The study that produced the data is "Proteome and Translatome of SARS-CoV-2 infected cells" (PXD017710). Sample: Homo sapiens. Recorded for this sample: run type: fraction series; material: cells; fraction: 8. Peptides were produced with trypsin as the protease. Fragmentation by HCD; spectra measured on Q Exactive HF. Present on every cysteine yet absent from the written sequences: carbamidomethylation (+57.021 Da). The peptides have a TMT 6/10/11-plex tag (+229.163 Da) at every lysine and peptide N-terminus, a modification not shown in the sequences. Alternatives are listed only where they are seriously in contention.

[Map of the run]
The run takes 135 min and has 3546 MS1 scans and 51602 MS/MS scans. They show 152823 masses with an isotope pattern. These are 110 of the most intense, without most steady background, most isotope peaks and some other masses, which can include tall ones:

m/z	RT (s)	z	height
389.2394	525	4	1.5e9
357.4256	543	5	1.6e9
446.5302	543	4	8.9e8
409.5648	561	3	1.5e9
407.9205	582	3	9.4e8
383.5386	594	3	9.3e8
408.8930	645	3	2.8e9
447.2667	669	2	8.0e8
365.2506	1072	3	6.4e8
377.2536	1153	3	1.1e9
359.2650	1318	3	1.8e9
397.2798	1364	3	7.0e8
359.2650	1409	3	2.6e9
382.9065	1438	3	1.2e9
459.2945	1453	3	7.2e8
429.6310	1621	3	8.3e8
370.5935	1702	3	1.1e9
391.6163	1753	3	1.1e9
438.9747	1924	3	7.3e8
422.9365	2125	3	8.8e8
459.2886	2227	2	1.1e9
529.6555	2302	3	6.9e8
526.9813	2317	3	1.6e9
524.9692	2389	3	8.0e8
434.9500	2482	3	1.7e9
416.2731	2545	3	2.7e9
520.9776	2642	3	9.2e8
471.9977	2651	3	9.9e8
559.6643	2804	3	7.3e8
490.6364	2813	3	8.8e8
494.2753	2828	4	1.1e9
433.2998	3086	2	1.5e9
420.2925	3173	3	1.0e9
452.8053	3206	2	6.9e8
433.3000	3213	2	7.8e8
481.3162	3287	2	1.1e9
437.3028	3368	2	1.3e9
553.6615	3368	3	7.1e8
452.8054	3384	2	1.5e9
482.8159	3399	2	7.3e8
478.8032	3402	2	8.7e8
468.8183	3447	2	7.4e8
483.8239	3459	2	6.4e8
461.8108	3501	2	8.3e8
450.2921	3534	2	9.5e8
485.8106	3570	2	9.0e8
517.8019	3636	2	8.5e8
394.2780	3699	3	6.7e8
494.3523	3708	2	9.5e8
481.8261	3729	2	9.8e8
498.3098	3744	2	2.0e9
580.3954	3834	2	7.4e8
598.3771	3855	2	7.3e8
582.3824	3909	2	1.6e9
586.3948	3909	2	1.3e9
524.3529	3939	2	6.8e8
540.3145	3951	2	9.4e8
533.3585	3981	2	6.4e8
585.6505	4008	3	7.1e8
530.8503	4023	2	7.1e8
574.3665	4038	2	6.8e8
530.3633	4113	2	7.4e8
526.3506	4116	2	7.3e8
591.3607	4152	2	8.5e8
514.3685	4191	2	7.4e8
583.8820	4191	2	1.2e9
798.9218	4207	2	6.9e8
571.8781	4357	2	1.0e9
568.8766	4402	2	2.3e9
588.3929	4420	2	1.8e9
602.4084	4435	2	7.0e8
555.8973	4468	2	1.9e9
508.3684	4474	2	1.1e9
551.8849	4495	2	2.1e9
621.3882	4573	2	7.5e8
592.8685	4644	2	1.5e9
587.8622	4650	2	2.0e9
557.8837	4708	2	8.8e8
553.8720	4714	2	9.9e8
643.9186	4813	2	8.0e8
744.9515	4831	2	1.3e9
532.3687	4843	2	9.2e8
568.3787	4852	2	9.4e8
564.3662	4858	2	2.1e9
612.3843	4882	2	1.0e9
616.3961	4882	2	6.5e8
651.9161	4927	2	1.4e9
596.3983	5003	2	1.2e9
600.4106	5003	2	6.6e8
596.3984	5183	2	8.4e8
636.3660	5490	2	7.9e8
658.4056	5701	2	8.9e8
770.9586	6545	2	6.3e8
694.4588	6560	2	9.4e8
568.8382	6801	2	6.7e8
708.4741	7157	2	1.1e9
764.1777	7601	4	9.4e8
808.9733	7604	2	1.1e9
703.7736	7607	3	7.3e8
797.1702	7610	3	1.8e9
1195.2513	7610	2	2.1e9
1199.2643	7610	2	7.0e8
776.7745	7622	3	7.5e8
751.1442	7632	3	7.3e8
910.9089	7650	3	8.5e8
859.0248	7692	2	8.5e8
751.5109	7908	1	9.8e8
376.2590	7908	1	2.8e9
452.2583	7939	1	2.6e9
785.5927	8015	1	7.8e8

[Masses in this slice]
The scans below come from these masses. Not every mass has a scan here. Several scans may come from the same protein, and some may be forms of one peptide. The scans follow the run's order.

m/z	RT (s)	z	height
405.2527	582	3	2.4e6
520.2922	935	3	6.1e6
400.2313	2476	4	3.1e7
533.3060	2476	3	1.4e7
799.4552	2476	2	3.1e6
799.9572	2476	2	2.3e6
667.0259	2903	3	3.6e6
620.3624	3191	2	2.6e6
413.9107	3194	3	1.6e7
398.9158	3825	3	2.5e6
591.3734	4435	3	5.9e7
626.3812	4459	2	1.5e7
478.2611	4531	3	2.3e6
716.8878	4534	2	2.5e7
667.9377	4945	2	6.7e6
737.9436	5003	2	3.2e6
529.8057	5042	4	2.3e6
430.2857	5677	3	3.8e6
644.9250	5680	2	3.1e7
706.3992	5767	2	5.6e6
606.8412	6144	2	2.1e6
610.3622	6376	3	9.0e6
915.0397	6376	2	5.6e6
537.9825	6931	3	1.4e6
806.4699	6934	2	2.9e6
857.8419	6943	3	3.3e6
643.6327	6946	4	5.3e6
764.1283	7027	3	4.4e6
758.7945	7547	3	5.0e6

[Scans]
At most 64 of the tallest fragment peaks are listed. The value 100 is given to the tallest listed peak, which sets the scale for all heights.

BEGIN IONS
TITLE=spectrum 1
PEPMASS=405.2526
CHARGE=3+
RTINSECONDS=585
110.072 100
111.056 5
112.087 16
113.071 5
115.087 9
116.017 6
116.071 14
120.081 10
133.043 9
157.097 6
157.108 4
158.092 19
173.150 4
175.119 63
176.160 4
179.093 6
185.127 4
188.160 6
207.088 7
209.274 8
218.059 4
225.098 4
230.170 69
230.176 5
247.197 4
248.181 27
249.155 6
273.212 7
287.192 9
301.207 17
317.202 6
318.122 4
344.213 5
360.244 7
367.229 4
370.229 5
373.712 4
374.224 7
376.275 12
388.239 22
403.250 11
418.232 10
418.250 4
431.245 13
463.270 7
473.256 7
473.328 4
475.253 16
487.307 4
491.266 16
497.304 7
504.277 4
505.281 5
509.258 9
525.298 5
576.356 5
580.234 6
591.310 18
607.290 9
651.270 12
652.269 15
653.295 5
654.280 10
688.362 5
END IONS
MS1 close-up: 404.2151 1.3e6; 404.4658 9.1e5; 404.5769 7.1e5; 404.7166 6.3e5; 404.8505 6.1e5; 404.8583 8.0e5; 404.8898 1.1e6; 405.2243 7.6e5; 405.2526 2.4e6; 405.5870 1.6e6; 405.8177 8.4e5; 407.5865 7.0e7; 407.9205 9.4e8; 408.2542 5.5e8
Labelled peaks: nothing assigned
Candidates: no reliable match

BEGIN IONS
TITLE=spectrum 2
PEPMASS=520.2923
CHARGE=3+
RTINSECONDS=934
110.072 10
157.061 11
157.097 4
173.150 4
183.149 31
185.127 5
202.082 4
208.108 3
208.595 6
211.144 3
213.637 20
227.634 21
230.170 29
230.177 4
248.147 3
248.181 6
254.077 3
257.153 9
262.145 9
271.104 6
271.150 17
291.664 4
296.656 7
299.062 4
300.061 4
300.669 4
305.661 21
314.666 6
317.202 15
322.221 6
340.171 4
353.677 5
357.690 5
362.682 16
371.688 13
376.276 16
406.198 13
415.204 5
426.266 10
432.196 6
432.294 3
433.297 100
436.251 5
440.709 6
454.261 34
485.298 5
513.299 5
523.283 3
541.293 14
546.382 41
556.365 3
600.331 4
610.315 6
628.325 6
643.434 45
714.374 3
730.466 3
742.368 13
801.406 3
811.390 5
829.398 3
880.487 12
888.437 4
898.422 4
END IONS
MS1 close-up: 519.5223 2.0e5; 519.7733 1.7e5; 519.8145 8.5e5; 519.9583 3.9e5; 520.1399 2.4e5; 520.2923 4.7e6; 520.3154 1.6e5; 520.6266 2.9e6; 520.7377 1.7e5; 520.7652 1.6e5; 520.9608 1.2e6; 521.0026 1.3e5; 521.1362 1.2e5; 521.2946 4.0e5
Labelled peaks:
y1 +K: 376.276
y2 +G: 433.297
y3 +I: 546.382
y4 +P: 643.434
y4^2+: 322.221
y5 +S: 730.466
b1 +S: 317.202
b2 +H: 454.261
b2^2+: 227.634
b3 +S: 541.293
b3^2+: 271.150
b4 +S: 628.325
b4^2+: 314.666
b5 +N: 742.368
b5^2+: 371.688
b6 +S: 829.398
b6^2+: 415.204
b2-H2O: 436.251
b3-H2O: 523.283
b3-H2O^2+: 262.145
b4-H2O: 610.315
b4-H2O^2+: 305.661
b5-H2O^2+: 362.682
b6-H2O: 811.390
b6-H2O^2+: 406.198
b7-H2O: 898.422
a2: 426.266
a3: 513.299
a4: 600.331
a5: 714.374
a6: 801.406
int. PI-CO: 183.149
int. SN: 202.082
int. PI: 211.144
imm H: 110.072
cleaved tag: 230.170
Candidates:
* SHSSNSSPIGK	very strong
Source protein: Telomere-associated protein RIF1 (RIF1, Q5UIP0)

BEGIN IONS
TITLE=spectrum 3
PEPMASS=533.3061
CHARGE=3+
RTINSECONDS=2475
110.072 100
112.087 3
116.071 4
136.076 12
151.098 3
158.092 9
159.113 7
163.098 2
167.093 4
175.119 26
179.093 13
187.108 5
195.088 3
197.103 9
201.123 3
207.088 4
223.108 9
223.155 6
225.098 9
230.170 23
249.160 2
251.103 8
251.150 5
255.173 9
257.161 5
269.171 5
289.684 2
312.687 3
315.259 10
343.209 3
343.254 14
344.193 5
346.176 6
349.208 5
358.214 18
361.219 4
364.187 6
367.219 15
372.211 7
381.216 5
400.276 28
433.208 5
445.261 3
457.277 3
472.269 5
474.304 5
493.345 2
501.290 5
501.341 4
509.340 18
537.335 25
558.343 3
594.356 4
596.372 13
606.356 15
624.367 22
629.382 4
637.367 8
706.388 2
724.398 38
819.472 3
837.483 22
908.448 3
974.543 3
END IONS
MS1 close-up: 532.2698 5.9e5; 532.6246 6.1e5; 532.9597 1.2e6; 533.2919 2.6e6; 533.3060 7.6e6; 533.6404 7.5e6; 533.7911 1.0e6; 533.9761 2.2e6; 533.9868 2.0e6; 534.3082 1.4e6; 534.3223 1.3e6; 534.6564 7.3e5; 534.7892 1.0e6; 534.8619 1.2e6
Labelled peaks:
y1 +R: 175.119
y3 +SV: 361.219
y4 +L: 474.304
y5 +Y: 637.367
y6 +S: 724.398
y7 +L: 837.483
y8 +H: 974.543
b1 +L: 343.254
b2 +G: 400.276
b3 +H: 537.335
b3^2+: 269.171
b4 +S: 624.367
b4^2+: 312.687
b5^2+ +H: 381.216
y1-NH3: 158.092
y2-NH3: 257.161
y3-H2O: 343.209
y3-NH3: 344.193
y4-NH3: 457.277
y6-H2O: 706.388
y7-H2O: 819.472
b4-H2O: 606.356
b5-H2O^2+: 372.211
b7-H2O^2+: 472.269
a1: 315.259
a3: 509.340
a4: 596.372
int. SV-CO: 159.113
int. GH-CO: 167.093
int. SV: 187.108
int. GH: 195.088
int. HS-CO: 197.103
int. LS: 201.123
int. HS-H2O: 207.088
int. SY-CO: 223.108
int. HL-CO: 223.155
int. HS: 225.098
int. SY: 251.103
int. HL: 251.150
int. LSY-H2O: 346.176
int. LSY: 364.187
imm H: 110.072
imm R-NH3: 112.087
imm Y: 136.076
cleaved tag: 230.170
Candidates:
* LGHSHLSYLSVR	very strong
Source protein: Galectin-2 (LGALS2, P05162)

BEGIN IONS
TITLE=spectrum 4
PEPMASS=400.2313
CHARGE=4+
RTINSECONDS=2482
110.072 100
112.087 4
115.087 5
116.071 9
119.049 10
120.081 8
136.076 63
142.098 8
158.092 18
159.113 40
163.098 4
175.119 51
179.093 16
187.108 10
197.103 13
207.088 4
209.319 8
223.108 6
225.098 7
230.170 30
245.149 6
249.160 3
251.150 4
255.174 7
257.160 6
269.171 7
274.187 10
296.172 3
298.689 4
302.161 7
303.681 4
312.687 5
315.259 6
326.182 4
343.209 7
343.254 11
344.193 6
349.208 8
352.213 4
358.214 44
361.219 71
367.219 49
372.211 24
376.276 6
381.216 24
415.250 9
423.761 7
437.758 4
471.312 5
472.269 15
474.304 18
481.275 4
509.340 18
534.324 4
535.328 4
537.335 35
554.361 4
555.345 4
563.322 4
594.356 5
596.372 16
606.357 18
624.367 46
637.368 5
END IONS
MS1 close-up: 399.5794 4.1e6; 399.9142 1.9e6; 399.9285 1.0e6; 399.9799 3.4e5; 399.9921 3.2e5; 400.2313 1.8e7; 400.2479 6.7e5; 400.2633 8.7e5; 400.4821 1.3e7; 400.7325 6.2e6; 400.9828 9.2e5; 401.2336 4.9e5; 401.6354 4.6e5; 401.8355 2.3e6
The same neutral mass as scan 3, in a different charge state and at about the same time. Recurring here: scan 3's b3^2+, b4, b4^2+, b5^2+, y1, y3, y4 and y5.
Labelled peaks:
y1 +R: 175.119
y2 +V: 274.187
y3 +S: 361.219
y4 +L: 474.304
y5 +Y: 637.368
b1 +L: 343.254
b3 +GH: 537.335
b3^2+: 269.171
b4 +S: 624.367
b4^2+: 312.687
b5^2+ +H: 381.216
b6^2+ +L: 437.758
b7^2+ +S: 481.275
y1-NH3: 158.092
y2-NH3: 257.160
y3-H2O: 343.209
y3-NH3: 344.193
b4-H2O: 606.357
b4-H2O^2+: 303.681
b5-H2O^2+: 372.211
b7-H2O^2+: 472.269
a1: 315.259
a3: 509.340
a4: 596.372
int. SV-CO: 159.113
int. SV: 187.108
int. HS-CO: 197.103
int. HS-H2O: 207.088
int. HS: 225.098
int. HL: 251.150
imm H: 110.072
imm R-NH3: 112.087
imm Y: 136.076
cleaved tag: 230.170
Candidates:
* LGHSHLSYLSVR	very strong
Source protein: Galectin-2 (LGALS2, P05162)

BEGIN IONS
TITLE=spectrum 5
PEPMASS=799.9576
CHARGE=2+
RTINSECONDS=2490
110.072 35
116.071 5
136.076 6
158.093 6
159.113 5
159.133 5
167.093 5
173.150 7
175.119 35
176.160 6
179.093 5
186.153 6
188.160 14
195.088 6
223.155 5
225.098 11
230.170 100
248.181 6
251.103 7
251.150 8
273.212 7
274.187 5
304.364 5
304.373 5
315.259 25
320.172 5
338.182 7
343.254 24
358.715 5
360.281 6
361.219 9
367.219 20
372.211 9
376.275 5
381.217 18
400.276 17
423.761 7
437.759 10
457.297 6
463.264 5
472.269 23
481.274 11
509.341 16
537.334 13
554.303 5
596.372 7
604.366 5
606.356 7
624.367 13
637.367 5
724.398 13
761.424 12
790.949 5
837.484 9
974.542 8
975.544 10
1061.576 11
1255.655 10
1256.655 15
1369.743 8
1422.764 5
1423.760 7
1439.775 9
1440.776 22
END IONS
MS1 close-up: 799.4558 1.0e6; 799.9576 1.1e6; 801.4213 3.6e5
Labelled peaks:
y1 +R: 175.119
y2 +V: 274.187
y3 +S: 361.219
y5 +YL: 637.367
y6 +S: 724.398
y7 +L: 837.484
y8 +H: 974.542
y9 +S: 1061.576
y11 +GH: 1255.655
b1 +L: 343.254
b2 +G: 400.276
b3 +H: 537.334
b4 +S: 624.367
b5 +H: 761.424
b6^2+ +L: 437.759
b7^2+ +S: 481.274
y1-NH3: 158.093
b4-H2O: 606.356
b7-H2O^2+: 472.269
a1: 315.259
a3: 509.341
a4: 596.372
precursor-NH3^2+: 790.949
int. GH-CO: 167.093
int. GH: 195.088
int. HL-CO: 223.155
int. HS: 225.098
int. SY: 251.103
int. HL: 251.150
int. SHL-H2O: 320.172
int. SHL: 338.182
imm H: 110.072
imm Y: 136.076
cleaved tag: 230.170
y8 13C: 975.544
y11 13C: 1256.655
Candidates:
* LGHSHLSYLSVR at M+1	very strong
Source protein: Galectin-2 (LGALS2, P05162)

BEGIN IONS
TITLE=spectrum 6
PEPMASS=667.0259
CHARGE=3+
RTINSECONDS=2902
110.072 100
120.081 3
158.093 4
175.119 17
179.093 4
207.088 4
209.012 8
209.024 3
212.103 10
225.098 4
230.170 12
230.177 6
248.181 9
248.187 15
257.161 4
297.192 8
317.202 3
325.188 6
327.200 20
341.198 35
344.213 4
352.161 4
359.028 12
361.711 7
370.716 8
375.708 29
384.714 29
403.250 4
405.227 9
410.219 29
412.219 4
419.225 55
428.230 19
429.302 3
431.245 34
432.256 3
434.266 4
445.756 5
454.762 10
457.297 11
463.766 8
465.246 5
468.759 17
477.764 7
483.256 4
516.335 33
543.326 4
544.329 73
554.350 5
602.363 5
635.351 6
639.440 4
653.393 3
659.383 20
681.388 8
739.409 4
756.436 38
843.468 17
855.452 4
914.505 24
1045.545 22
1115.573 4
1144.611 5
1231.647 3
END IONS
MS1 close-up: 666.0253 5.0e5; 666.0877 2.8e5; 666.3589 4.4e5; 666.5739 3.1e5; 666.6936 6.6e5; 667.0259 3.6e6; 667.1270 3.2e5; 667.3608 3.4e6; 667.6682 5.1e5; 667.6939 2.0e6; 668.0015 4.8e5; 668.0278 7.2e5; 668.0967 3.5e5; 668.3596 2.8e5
Labelled peaks:
y1 +R: 175.119
y4 +SAV: 432.256
y6 +GL: 602.363
y7 +G: 659.383
y8 +P: 756.436
y9 +S: 843.468
y10 +A: 914.505
y11 +M: 1045.545
y12 +V: 1144.611
y13 +S: 1231.647
b1 +S: 317.202
b2 +N: 431.245
b3 +I: 544.329
b4 +H: 681.388
b4^2+: 341.198
b5^2+ +S: 384.714
b6 +S: 855.452
b6^2+: 428.230
b7^2+ +V: 477.764
y1-NH3: 158.093
y2-NH3: 257.161
y8-NH3: 739.409
b5-H2O^2+: 375.708
b6-H2O^2+: 419.225
b7-H2O^2+: 468.759
a2: 403.250
a3: 516.335
a4: 653.393
int. HS-H2O: 207.088
int. PGG: 212.103
int. HS: 225.098
int. PGGL: 325.188
int. PGGLS: 412.219
int. PGGLSA: 483.256
imm H: 110.072
cleaved tag: 230.170
Candidates:
* SNIHSSVMASPGGLSAVR	very strong
Source protein: Anillin (ANLN, Q9NQW6)

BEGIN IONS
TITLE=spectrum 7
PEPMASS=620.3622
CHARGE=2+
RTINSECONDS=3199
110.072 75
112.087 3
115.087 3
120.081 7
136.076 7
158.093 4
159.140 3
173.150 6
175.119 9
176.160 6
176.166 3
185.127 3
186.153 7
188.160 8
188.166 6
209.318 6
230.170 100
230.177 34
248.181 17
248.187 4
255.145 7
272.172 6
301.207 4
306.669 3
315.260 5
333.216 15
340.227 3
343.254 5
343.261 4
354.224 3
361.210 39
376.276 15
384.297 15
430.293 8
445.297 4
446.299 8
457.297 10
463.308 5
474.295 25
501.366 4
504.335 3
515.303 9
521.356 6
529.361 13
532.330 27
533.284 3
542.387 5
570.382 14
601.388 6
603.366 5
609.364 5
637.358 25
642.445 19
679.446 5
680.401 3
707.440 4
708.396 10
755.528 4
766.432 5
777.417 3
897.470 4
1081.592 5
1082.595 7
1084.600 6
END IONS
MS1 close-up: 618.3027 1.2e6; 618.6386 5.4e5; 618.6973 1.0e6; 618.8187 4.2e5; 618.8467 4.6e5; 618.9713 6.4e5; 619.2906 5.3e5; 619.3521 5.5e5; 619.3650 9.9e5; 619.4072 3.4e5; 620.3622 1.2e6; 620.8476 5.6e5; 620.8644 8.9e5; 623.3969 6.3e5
Labelled peaks:
y1 +R: 175.119
y2 +P: 272.172
y4 +FN: 533.284
y7 +NLH: 897.470
b1 +L: 343.254
b2 +N: 457.297
b3 +L: 570.382
b4 +H: 707.440
b4^2+: 354.224
y1-NH3: 158.093
y2-NH3: 255.145
a1: 315.260
a3: 542.387
a4: 679.446
imm H: 110.072
imm R-NH3: 112.087
imm F: 120.081
cleaved tag: 230.170
Candidates:
* LNLHFNPR	very strong
Source protein: Galectin-2 (LGALS2, P05162)

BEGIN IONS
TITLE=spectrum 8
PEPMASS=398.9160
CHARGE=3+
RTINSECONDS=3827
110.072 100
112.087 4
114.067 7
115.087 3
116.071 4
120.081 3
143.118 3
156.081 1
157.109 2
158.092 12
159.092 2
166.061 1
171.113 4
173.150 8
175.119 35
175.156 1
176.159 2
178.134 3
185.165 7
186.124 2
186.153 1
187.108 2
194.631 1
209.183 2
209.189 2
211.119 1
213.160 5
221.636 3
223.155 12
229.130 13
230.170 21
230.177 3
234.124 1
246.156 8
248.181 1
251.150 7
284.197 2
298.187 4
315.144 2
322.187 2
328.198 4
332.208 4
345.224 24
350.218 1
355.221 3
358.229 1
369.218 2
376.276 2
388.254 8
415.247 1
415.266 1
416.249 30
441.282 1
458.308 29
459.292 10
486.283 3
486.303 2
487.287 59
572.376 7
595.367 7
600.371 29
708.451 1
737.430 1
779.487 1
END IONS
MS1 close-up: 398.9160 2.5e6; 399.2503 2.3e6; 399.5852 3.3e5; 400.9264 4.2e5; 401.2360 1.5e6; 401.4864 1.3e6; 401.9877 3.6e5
Labelled peaks:
y1 +R: 175.119
y2 +A: 246.156
y3 +V: 345.224
y4 +I: 458.308
y5 +H: 595.367
y5^2+: 298.187
y6 +L: 708.451
y7 +A: 779.487
b1 +W: 416.249
b2 +A: 487.287
b3 +L: 600.371
b4 +H: 737.430
b4^2+: 369.218
y1-H2O: 157.109
y1-NH3: 158.092
y2-NH3: 229.130
y3-NH3: 328.198
y4-NH3: 441.282
a1: 388.254
a2: 459.292
a3: 572.376
int. VA-CO: 143.118
int. VA: 171.113
int. IV-CO: 185.165
int. IV: 213.160
int. LH-CO: 223.155
int. LH: 251.150
int. IVA: 284.197
int. ALH: 322.187
int. HIV: 350.218
imm H: 110.072
imm R-NH3: 112.087
imm W: 159.092
cleaved tag: 230.170
Candidates:
* WALHIVAR	very strong
Source protein: Importin-8 (IPO8, O15397)

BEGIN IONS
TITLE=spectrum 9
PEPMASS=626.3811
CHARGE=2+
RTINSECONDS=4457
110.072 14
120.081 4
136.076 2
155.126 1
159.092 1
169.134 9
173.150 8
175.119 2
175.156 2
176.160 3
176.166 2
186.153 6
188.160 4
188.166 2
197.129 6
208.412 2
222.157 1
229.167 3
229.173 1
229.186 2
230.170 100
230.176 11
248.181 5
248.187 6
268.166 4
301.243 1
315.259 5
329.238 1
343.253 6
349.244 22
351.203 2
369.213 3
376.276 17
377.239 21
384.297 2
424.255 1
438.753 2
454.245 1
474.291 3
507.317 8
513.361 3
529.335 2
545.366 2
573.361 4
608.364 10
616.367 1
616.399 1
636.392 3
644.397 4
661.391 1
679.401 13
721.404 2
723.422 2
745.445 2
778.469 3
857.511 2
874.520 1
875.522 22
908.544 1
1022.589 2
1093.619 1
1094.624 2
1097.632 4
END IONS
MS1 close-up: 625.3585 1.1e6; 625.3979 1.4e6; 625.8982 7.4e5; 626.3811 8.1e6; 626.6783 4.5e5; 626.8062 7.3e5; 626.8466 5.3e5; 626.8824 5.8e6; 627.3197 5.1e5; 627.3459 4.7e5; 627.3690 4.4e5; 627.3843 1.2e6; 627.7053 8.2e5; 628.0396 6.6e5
Labelled peaks:
y1 +K: 376.276
y2 +M: 507.317
y3 +T: 608.364
y4 +A: 679.401
y5 +V: 778.469
y6 +P: 875.522
b1 +F: 377.239
b2 +P: 474.291
b3 +V: 573.361
b4 +A: 644.397
b5 +T: 745.445
y4-H2O: 661.391
y6-H2O: 857.511
a1: 349.244
a3: 545.366
a4: 616.399
int. PVA: 268.166
int. PVAT: 369.213
imm F: 120.081
cleaved tag: 230.170
Candidates:
* FPVATMK	very strong
Source protein: Telomere-associated protein RIF1 (RIF1, Q5UIP0)

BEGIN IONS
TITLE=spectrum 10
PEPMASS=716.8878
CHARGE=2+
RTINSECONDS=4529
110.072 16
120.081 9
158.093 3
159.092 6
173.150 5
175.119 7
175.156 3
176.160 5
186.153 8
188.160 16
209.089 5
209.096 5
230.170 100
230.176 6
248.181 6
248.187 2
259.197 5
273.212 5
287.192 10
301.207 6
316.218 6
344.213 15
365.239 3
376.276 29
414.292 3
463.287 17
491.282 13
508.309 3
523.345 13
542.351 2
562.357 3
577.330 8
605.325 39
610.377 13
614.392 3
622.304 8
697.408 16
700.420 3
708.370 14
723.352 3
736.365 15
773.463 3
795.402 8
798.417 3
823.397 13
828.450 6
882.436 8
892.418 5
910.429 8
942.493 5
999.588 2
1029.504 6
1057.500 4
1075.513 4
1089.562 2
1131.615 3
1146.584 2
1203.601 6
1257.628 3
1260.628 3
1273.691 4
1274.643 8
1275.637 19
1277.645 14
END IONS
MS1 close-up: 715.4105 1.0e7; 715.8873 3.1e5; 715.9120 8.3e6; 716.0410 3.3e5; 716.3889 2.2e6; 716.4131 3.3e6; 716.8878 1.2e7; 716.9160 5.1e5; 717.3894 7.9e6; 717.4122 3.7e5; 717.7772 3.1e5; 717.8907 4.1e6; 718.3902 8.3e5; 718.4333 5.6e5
Labelled peaks:
y1 +K: 376.276
y2 +F: 523.345
y3 +S: 610.377
y4 +S: 697.408
y5 +M: 828.450
y6 +N: 942.493
y7 +F: 1089.562
y8 +G: 1146.584
b1 +G: 287.192
b2 +G: 344.213
b3 +F: 491.282
b4 +N: 605.325
b5 +M: 736.365
b6 +S: 823.397
b7 +S: 910.429
b8 +F: 1057.500
b7-H2O: 892.418
a1: 259.197
a2: 316.218
a3: 463.287
a4: 577.330
a6: 795.402
a7: 882.436
a8: 1029.504
precursor-NH3^2+: 708.370
imm F: 120.081
cleaved tag: 230.170
Candidates:
* GGFNMSSFK	very strong
Source protein: Galectin-2 (LGALS2, P05162)

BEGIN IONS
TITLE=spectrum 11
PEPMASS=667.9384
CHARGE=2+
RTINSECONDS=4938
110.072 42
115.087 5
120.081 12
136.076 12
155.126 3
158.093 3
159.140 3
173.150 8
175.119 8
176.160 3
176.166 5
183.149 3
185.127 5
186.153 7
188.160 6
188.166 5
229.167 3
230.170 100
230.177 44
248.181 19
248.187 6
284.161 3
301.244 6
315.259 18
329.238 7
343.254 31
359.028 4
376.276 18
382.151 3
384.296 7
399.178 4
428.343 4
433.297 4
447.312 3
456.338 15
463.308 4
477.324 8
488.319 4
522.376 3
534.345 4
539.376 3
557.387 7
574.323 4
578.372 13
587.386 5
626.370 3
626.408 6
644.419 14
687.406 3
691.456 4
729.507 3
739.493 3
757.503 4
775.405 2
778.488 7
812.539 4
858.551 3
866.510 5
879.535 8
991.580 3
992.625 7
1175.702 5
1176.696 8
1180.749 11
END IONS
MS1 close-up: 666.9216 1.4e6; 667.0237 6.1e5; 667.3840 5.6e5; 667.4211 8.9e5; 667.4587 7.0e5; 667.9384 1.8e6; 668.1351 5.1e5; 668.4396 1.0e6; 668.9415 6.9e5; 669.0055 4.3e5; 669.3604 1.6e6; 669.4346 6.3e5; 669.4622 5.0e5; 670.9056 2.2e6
Labelled peaks:
y1 +K: 376.276
y2 +T: 477.324
y3 +T: 578.372
y4 +I: 691.456
y5 +S: 778.488
y6 +T: 879.535
y7 +L: 992.625
b1 +L: 343.254
b2 +L: 456.338
b3 +T: 557.387
b4 +S: 644.419
b5 +I: 757.503
b6 +T: 858.551
b3-H2O: 539.376
b4-H2O: 626.408
b5-H2O: 739.493
a1: 315.259
a2: 428.343
a5: 729.507
cleaved tag: 230.170
Candidates:
* LLTSITTK	very strong
Source protein: Anillin (ANLN, Q9NQW6)

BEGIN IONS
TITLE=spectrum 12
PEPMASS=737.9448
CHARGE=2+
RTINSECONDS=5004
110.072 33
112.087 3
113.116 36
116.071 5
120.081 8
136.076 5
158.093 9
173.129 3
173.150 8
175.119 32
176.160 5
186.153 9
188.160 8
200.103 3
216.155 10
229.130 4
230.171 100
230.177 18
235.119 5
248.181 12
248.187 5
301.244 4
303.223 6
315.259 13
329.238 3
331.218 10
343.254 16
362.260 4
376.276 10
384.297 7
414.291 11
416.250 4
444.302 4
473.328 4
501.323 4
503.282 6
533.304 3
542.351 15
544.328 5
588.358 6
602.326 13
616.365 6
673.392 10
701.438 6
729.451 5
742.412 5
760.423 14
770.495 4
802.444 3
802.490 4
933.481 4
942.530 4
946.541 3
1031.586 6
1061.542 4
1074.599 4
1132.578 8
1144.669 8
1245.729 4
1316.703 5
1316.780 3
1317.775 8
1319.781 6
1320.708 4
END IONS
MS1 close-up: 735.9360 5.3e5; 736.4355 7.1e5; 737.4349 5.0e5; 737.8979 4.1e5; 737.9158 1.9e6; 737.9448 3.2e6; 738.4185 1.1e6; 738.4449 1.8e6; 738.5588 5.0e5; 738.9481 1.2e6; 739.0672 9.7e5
Labelled peaks:
y1 +R: 175.119
y10: 1031.586
y11 +L: 1144.669
b1 +T: 331.218
b2 +L: 444.302
b3 +G: 501.323
b4 +S: 588.358
b5 +L: 701.438
b6 +T: 802.490
b8 +GS: 946.541
b9 +Q: 1074.599
y1-NH3: 158.093
a1: 303.223
a3: 473.328
imm R-NH3: 112.087
cleaved tag: 230.171
Candidates:
* TLGSLTGSQLLR	very strong
Source protein: Epidermal growth factor receptor kinase substrate 8-like protein 3 (EPS8L3, Q8TE67)

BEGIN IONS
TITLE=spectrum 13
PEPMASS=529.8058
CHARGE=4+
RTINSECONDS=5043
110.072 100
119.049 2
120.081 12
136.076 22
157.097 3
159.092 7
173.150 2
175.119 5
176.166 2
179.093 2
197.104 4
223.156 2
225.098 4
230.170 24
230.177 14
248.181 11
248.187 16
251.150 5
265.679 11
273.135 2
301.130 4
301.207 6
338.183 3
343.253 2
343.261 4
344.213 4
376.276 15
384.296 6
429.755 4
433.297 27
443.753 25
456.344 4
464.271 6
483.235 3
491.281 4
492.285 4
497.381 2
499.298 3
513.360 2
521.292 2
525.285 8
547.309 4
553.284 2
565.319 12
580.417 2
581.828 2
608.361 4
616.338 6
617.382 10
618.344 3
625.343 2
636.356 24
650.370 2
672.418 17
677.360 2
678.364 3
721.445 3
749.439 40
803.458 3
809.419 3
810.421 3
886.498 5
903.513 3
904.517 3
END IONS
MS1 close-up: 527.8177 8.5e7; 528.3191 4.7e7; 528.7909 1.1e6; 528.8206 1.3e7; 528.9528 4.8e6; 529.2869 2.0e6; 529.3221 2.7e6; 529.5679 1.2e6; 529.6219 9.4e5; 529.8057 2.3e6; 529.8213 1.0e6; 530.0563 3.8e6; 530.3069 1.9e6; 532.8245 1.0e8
Labelled peaks:
y1 +K: 376.276
y2 +G: 433.297
y3^2+ +P: 265.679
y4 +S: 617.382
b1 +A: 301.207
b2 +Y: 464.271
b3 +T: 565.319
b4 +A: 636.356
b5 +L: 749.439
b6 +H: 886.498
b6^2+: 443.753
b7^2+ +Y: 525.285
b8^2+ +L: 581.828
b9^2+ +S: 625.343
b3-H2O: 547.309
b4-H2O: 618.344
b9-H2O^2+: 616.338
a4: 608.361
a5: 721.445
int. SH-CO: 197.104
int. LH-CO: 223.156
int. SH: 225.098
int. LH: 251.150
int. HY-CO: 273.135
int. HY: 301.130
int. LSH: 338.183
imm H: 110.072
imm Y: 136.076
cleaved tag: 230.170
Candidates:
* AYTALHYLSHLSPGK	very strong
Source protein: Quinone oxidoreductase-like protein 1 (CRYZL1, O95825)

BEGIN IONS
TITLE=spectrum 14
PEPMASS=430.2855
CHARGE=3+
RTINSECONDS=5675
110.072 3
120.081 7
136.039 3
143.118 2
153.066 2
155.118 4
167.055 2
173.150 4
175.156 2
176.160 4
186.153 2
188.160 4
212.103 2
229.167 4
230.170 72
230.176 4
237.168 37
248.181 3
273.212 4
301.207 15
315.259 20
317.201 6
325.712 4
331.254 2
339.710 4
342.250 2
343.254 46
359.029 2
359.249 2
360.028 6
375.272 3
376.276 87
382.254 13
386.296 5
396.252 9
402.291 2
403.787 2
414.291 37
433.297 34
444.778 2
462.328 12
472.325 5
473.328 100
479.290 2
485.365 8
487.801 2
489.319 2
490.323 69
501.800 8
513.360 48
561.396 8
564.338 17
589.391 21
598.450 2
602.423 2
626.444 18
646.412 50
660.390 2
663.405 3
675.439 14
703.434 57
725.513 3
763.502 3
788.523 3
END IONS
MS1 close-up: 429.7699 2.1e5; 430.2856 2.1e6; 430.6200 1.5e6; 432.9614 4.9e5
Labelled peaks:
y1 +K: 376.276
y2 +P: 473.328
y2^2+: 237.168
b1 +L: 343.254
b2 +F: 490.323
b3 +V: 589.391
b4 +G: 646.412
b5 +G: 703.434
y1-NH3: 359.249
a1: 315.259
a2: 462.328
a3: 561.396
a5: 675.439
imm F: 120.081
cleaved tag: 230.170
Candidates:
* LFVGGIPK	very strong
Source protein: APOBEC1 complementation factor (A1CF, Q9NQ94)

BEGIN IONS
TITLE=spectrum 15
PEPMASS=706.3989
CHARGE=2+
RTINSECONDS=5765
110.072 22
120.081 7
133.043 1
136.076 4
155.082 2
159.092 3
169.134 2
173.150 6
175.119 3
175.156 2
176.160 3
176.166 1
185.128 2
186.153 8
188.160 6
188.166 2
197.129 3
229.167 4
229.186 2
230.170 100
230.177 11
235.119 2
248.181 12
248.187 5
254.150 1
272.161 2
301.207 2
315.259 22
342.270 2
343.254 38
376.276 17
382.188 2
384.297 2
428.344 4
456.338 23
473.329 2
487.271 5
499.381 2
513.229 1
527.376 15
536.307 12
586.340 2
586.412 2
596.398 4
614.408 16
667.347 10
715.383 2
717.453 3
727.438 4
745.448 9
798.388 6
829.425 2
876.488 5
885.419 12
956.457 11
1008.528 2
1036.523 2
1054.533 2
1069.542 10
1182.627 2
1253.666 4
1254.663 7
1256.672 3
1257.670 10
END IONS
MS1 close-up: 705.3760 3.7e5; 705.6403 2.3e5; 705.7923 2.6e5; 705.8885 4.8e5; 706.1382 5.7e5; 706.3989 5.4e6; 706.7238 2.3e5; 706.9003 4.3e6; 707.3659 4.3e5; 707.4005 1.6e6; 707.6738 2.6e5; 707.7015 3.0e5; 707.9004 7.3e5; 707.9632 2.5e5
Labelled peaks:
y1 +K: 376.276
y2 +C: 536.307
y3 +M: 667.347
y4 +M: 798.388
y5 +S: 885.419
y6 +A: 956.457
y7 +L: 1069.542
b1 +L: 343.254
b2 +L: 456.338
b3 +A: 527.376
b4 +S: 614.408
b5 +M: 745.448
b6 +M: 876.488
b7 +C: 1036.523
b4-H2O: 596.398
b5-H2O: 727.438
a1: 315.259
a2: 428.344
a3: 499.381
a4: 586.412
a5: 717.453
a7: 1008.528
int. LA: 185.128
int. LAS-H2O: 254.150
int. LAS: 272.161
imm C(cam): 133.043
cleaved tag: 230.170
Candidates:
* LLASMMCK	very strong
Source protein: Phosphoribosyl pyrophosphate synthase-associated protein 2 (PRPSAP2, O60256)

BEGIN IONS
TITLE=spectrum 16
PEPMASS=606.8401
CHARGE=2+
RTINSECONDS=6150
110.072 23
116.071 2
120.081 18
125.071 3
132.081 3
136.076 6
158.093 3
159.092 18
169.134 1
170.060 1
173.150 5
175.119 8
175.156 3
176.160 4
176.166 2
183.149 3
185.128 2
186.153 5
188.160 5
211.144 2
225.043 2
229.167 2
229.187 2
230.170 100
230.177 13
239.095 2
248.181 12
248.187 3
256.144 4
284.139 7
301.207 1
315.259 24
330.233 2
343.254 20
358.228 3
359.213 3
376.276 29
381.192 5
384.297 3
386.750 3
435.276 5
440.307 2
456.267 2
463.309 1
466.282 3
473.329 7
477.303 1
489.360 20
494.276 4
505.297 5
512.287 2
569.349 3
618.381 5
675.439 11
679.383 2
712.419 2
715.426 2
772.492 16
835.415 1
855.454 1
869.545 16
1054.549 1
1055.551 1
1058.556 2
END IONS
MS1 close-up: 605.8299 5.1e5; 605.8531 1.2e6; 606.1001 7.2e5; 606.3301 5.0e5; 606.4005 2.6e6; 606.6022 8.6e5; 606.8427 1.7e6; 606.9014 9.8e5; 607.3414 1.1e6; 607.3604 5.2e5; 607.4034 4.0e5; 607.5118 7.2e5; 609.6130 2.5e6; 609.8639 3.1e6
Labelled peaks:
y1 +R: 175.119
y6: 855.454
b1 +Q: 358.228
b2 +F: 505.297
b3 +L: 618.381
y1-NH3: 158.093
a1: 330.233
a2: 477.303
imm F: 120.081
imm W: 159.092
cleaved tag: 230.170
Candidates:
* QFLWSFR	very weak
Source protein: Cytohesin-1 (CYTH1, Q15438) (or a close relative), if the peptide is right

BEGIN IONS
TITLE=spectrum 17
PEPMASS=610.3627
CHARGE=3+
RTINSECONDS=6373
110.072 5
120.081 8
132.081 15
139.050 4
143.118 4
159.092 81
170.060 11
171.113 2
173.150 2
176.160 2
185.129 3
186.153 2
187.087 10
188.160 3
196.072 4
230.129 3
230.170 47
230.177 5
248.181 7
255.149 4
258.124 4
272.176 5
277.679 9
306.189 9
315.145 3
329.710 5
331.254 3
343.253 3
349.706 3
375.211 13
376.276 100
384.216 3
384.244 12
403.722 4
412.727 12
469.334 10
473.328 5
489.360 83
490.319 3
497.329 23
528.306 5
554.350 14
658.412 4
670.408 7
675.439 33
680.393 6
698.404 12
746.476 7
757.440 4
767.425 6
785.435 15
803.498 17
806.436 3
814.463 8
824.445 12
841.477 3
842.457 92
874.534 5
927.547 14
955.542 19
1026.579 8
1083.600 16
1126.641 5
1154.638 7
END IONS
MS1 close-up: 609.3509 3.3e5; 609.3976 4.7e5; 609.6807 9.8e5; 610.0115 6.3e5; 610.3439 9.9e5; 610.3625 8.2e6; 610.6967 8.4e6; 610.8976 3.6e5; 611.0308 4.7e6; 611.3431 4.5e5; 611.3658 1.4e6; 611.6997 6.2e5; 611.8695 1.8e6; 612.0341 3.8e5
Labelled peaks:
y1 +K: 376.276
y2 +L: 489.360
y3 +W: 675.439
y4 +A: 746.476
y5 +G: 803.498
y6 +A: 874.534
b2 +PG: 384.244
b3 +L: 497.329
b4 +G: 554.350
b6 +GS: 698.404
b7 +S: 785.435
b8 +G: 842.457
b9 +L: 955.542
b10 +A: 1026.579
b11 +G: 1083.600
b12 +A: 1154.638
y3-NH3: 658.412
y3-NH3^2+: 329.710
b6-H2O: 680.393
b7-H2O: 767.425
b8-H2O: 824.445
a3: 469.334
a6: 670.408
a7: 757.440
a8: 814.463
a9: 927.547
a12: 1126.641
int. GL-CO: 143.118
int. GL: 171.113
int. LA: 185.129
int. AW-CO: 230.129
int. AW: 258.124
int. GAW: 315.145
imm W: 159.092
cleaved tag: 230.170
Candidates:
* PGLGGSSGLAGAWLK	very strong
Source protein: Methylated-DNA--protein-cysteine methyltransferase (MGMT, P16455)

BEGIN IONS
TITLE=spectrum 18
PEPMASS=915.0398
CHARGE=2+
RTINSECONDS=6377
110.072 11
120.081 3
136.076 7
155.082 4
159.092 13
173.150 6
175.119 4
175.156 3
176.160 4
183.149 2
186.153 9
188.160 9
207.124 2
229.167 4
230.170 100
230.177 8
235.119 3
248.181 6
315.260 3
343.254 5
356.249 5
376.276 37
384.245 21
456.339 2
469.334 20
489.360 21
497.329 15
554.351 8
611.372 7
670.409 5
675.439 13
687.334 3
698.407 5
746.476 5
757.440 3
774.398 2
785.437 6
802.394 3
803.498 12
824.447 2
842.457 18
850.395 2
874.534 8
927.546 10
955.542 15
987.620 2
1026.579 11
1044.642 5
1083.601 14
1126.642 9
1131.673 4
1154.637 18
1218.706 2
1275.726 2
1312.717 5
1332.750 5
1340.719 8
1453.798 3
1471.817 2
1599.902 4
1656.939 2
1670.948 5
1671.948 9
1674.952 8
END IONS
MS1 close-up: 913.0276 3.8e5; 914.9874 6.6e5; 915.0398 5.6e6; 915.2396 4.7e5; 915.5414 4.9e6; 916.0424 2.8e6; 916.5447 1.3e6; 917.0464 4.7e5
The same neutral mass as scan 17, at another charge and at about the same time. Shared peaks include scan 17's b11, b12, y1, y2, y3, y4, y5 and y6.
Labelled peaks:
y1 +K: 376.276
y2 +L: 489.360
y3 +W: 675.439
y4 +A: 746.476
y5 +G: 803.498
y6 +A: 874.534
y7 +L: 987.620
y8 +G: 1044.642
y9 +S: 1131.673
y10 +S: 1218.706
y11 +G: 1275.726
y12 +G: 1332.750
b2 +PG: 384.245
b3 +L: 497.329
b4 +G: 554.351
b5 +G: 611.372
b6 +S: 698.407
b7 +S: 785.437
b8 +G: 842.457
b9 +L: 955.542
b10 +A: 1026.579
b11 +G: 1083.601
b12 +A: 1154.637
b13 +W: 1340.719
b14 +L: 1453.798
b8-H2O: 824.447
a2: 356.249
a3: 469.334
a6: 670.409
a7: 757.440
a9: 927.546
a12: 1126.642
a13: 1312.717
imm W: 159.092
cleaved tag: 230.170
Candidates:
* PGLGGSSGLAGAWLK	very strong
Source protein: Methylated-DNA--protein-cysteine methyltransferase (MGMT, P16455)

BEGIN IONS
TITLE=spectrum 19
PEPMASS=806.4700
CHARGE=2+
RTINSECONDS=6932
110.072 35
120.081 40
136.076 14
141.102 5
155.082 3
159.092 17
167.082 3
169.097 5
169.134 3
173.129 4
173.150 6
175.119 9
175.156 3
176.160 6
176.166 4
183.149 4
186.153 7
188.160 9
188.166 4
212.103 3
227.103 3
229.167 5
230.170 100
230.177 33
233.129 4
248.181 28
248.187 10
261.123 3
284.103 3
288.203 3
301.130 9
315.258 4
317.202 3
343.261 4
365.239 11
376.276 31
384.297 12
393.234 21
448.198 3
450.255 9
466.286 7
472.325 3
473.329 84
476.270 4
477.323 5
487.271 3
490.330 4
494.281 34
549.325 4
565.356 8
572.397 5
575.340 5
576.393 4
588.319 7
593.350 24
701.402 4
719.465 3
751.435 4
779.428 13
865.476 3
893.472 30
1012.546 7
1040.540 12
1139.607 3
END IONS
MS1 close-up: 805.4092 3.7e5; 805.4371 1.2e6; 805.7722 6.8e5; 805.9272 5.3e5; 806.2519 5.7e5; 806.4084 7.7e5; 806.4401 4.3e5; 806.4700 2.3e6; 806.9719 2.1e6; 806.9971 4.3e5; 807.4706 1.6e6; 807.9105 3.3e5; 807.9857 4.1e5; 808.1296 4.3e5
Labelled peaks:
y1 +K: 376.276
y2 +P: 473.329
y3 +V: 572.397
y4 +F: 719.465
b1 +Y: 393.234
b2 +T: 494.281
b3 +V: 593.350
b4 +W: 779.428
b5 +N: 893.472
b6 +F: 1040.540
b7 +V: 1139.607
b2-H2O: 476.270
b3-H2O: 575.340
a1: 365.239
a2: 466.286
a3: 565.356
a4: 751.435
a5: 865.476
a6: 1012.546
int. WN: 301.130
int. WNF: 448.198
imm F: 120.081
imm Y: 136.076
imm W: 159.092
cleaved tag: 230.170
Candidates:
* YTVWNFVPK	very strong
Source protein: Phospholipid-transporting ATPase IF (ATP11B, Q9Y2G3)

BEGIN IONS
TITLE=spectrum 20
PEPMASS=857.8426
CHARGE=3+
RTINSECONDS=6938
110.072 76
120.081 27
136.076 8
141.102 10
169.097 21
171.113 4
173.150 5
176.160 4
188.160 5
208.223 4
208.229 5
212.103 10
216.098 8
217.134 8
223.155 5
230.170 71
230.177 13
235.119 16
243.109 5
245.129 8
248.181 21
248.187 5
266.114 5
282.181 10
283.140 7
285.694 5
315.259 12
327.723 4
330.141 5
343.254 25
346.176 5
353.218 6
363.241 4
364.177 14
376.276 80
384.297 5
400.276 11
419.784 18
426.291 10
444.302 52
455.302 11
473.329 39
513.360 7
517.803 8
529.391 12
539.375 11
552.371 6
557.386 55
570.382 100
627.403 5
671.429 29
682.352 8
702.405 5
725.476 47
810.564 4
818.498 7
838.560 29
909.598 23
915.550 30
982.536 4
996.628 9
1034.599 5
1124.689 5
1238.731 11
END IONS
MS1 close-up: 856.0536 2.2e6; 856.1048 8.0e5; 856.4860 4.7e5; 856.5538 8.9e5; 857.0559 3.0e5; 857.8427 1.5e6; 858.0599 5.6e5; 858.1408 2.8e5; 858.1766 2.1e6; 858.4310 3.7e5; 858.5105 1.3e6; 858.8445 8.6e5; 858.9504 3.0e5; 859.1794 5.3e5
Labelled peaks:
y1 +K: 376.276
y2 +P: 473.329
y3 +P: 570.382
y3^2+: 285.694
y4 +T: 671.429
y5 +F: 818.498
y6 +P: 915.550
b1 +I: 343.254
b2 +T: 444.302
b3 +I: 557.386
b5 +PA: 725.476
b6 +L: 838.560
b7 +A: 909.598
b8 +S: 996.628
b9 +Q: 1124.689
b10 +N: 1238.731
y3-H2O: 552.371
y7-H2O: 1034.599
y7-H2O^2+: 517.803
b2-H2O: 426.291
b3-H2O: 539.375
a1: 315.259
a3: 529.391
a6: 810.564
int. PA-CO: 141.102
int. PA: 169.097
int. NP: 212.103
int. SQ: 216.098
int. PF-CO: 217.134
int. HP: 235.119
int. QN: 243.109
int. PF: 245.129
int. IPA: 282.181
int. NPA: 283.140
int. SQN: 330.141
int. PFT: 346.176
int. PALA: 353.218
imm H: 110.072
imm F: 120.081
cleaved tag: 230.170
Candidates:
* ITIPALASQNPAIHPFTPPK	very strong
Source protein: APOBEC1 complementation factor (A1CF, Q9NQ94)

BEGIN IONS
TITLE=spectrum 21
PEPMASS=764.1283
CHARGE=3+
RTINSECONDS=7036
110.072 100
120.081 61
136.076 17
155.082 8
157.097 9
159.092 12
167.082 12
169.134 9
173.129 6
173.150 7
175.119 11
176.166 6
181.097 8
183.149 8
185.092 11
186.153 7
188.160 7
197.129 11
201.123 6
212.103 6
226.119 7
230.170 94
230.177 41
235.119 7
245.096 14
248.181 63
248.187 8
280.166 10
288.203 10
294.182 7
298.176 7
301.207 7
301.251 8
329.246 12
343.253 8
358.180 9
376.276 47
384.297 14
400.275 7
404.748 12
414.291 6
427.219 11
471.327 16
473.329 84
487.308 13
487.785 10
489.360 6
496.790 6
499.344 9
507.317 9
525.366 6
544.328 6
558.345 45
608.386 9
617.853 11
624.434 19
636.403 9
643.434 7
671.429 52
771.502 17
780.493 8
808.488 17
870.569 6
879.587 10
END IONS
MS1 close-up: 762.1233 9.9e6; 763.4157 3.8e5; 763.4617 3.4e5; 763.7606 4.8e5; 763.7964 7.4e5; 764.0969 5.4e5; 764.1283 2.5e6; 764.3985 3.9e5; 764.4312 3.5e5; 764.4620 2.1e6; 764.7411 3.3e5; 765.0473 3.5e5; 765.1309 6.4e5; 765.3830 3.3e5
Labelled peaks:
y1 +K: 376.276
y2 +P: 473.329
b3 +SVA: 487.308
b4 +A: 558.345
b5 +I: 671.429
b6 +H: 808.488
b6^2+: 404.748
b8^2+ +PS: 496.790
b10^2+ +LE: 617.853
y6-CH4SO: 879.587
b8-H2O^2+: 487.785
b9-H2O^2+: 544.328
a5: 643.434
a6: 780.493
int. PSL-H2O: 280.166
int. PSL: 298.176
int. IPM(+15.99): 358.180
int. PSLE: 427.219
imm H: 110.072
cleaved tag: 230.170
Candidates:
* SVAAIHPSLEIPM(+15.99)LIPK	very strong
Source protein: Phosphoribosyl pyrophosphate synthase-associated protein 2 (PRPSAP2, O60256)

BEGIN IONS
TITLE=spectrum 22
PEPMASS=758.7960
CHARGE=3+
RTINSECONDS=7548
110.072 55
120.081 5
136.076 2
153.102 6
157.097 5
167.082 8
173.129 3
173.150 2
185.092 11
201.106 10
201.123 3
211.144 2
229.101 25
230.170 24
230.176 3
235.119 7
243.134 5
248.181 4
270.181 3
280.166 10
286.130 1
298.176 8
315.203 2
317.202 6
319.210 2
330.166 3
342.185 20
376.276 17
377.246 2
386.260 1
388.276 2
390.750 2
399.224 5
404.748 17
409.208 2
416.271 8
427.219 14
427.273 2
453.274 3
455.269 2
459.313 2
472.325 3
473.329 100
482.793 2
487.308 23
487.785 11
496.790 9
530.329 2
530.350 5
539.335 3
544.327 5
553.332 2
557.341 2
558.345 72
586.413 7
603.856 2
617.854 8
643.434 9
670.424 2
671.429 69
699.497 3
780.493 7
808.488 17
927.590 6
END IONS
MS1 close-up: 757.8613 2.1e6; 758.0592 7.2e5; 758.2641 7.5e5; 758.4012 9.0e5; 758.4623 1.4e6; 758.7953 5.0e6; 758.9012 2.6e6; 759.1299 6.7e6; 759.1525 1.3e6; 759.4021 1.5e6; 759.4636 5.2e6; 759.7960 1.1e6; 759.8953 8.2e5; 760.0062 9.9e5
Against scan 21, this peptide measures about 16.00 Da lighter. Shared peaks include that scan's b4, b5, b6, b6^2+, b8^2+, b10^2+, y1 and y2.
Labelled peaks:
y1 +K: 376.276
y2 +P: 473.329
y3 +I: 586.413
y4 +L: 699.497
y6 +PM: 927.590
b1 +S: 317.202
b2 +V: 416.271
b3 +A: 487.308
b4 +A: 558.345
b5 +I: 671.429
b6 +H: 808.488
b6^2+: 404.748
b7^2+ +P: 453.274
b8^2+ +S: 496.790
b9^2+ +L: 553.332
b10^2+ +E: 617.854
b8-H2O^2+: 487.785
b9-H2O^2+: 544.327
a2: 388.276
a3: 459.313
a4: 530.350
a5: 643.434
a6: 780.493
int. PS-CO: 157.097
int. PS-H2O: 167.082
int. SL-CO: 173.129
int. PS: 185.092
int. PM-CO: 201.106
int. SL: 201.123
int. IP: 211.144
int. PM: 229.101
int. HP: 235.119
int. LE: 243.134
int. PSL-H2O: 280.166
int. PSL: 298.176
int. SLE: 330.166
int. IPM: 342.185
int. PSLE: 427.219
int. IPML: 455.269
imm H: 110.072
cleaved tag: 230.170
Candidates:
* SVAAIHPSLEIPMLIPK	very strong
Source protein: Phosphoribosyl pyrophosphate synthase-associated protein 2 (PRPSAP2, O60256)

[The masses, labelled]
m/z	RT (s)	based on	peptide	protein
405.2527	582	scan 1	no label	-
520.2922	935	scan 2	SHSSNSSPIGK	RIF1
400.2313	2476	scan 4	LGHSHLSYLSVR	LGALS2
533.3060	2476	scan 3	LGHSHLSYLSVR	LGALS2
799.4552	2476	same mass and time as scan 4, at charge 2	LGHSHLSYLSVR	LGALS2
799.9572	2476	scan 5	LGHSHLSYLSVR at M+1	LGALS2
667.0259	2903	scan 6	SNIHSSVMASPGGLSAVR	ANLN
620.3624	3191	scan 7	LNLHFNPR	LGALS2
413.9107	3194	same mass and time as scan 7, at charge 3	LNLHFNPR	LGALS2
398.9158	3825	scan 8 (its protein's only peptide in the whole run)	WALHIVAR	IPO8 (rests on one peptide)
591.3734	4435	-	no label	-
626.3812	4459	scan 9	FPVATMK	RIF1
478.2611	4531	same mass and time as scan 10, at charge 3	GGFNMSSFK	LGALS2
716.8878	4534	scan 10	GGFNMSSFK	LGALS2
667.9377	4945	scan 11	LLTSITTK	ANLN
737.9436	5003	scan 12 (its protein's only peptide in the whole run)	TLGSLTGSQLLR	EPS8L3 (rests on one peptide)
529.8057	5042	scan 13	AYTALHYLSHLSPGK	CRYZL1
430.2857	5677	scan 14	LFVGGIPK	A1CF
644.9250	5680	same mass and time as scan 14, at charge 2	LFVGGIPK	A1CF
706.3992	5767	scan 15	LLASMMCK	PRPSAP2
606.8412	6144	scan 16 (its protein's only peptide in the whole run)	QFLWSFR (only a guess)	CYTH1 (or a close relative), if the peptide is right (rests on one peptide)
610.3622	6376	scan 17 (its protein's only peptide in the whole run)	PGLGGSSGLAGAWLK	MGMT (rests on one peptide)
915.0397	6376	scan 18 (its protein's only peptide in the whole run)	PGLGGSSGLAGAWLK	MGMT (rests on one peptide)
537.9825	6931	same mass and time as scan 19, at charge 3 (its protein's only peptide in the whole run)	YTVWNFVPK	ATP11B (rests on one peptide)
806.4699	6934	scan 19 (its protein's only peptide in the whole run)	YTVWNFVPK	ATP11B (rests on one peptide)
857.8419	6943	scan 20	ITIPALASQNPAIHPFTPPK	A1CF
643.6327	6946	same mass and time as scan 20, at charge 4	ITIPALASQNPAIHPFTPPK	A1CF
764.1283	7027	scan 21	SVAAIHPSLEIPM(+15.99)LIPK	PRPSAP2
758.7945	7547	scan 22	SVAAIHPSLEIPMLIPK	PRPSAP2

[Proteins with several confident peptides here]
- Scans 2 and 9: 2 peptides of Telomere-associated protein RIF1 (RIF1, Q5UIP0). These scans cover residues 696-702 and 2228-2238 of its 2472 residues.
- Scans 3, 4, 5, 7 and 10: 3 peptides of Galectin-2 (LGALS2, P05162). These scans cover residues 42-49 and 109-129 of its 132 residues.
- Scans 6 and 11: 2 peptides of Anillin (ANLN, Q9NQW6). These scans cover residues 910-935 of its 1124 residues.
- Scans 14 and 20: 2 peptides of APOBEC1 complementation factor (A1CF, Q9NQ94). These scans cover residues 138-145 and 483-502 of its 594 residues.
- Scans 15, 21 and 22: 2 peptides of Phosphoribosyl pyrophosphate synthase-associated protein 2 (PRPSAP2, O60256). These scans cover residues 129-136 and 233-249 of its 369 residues.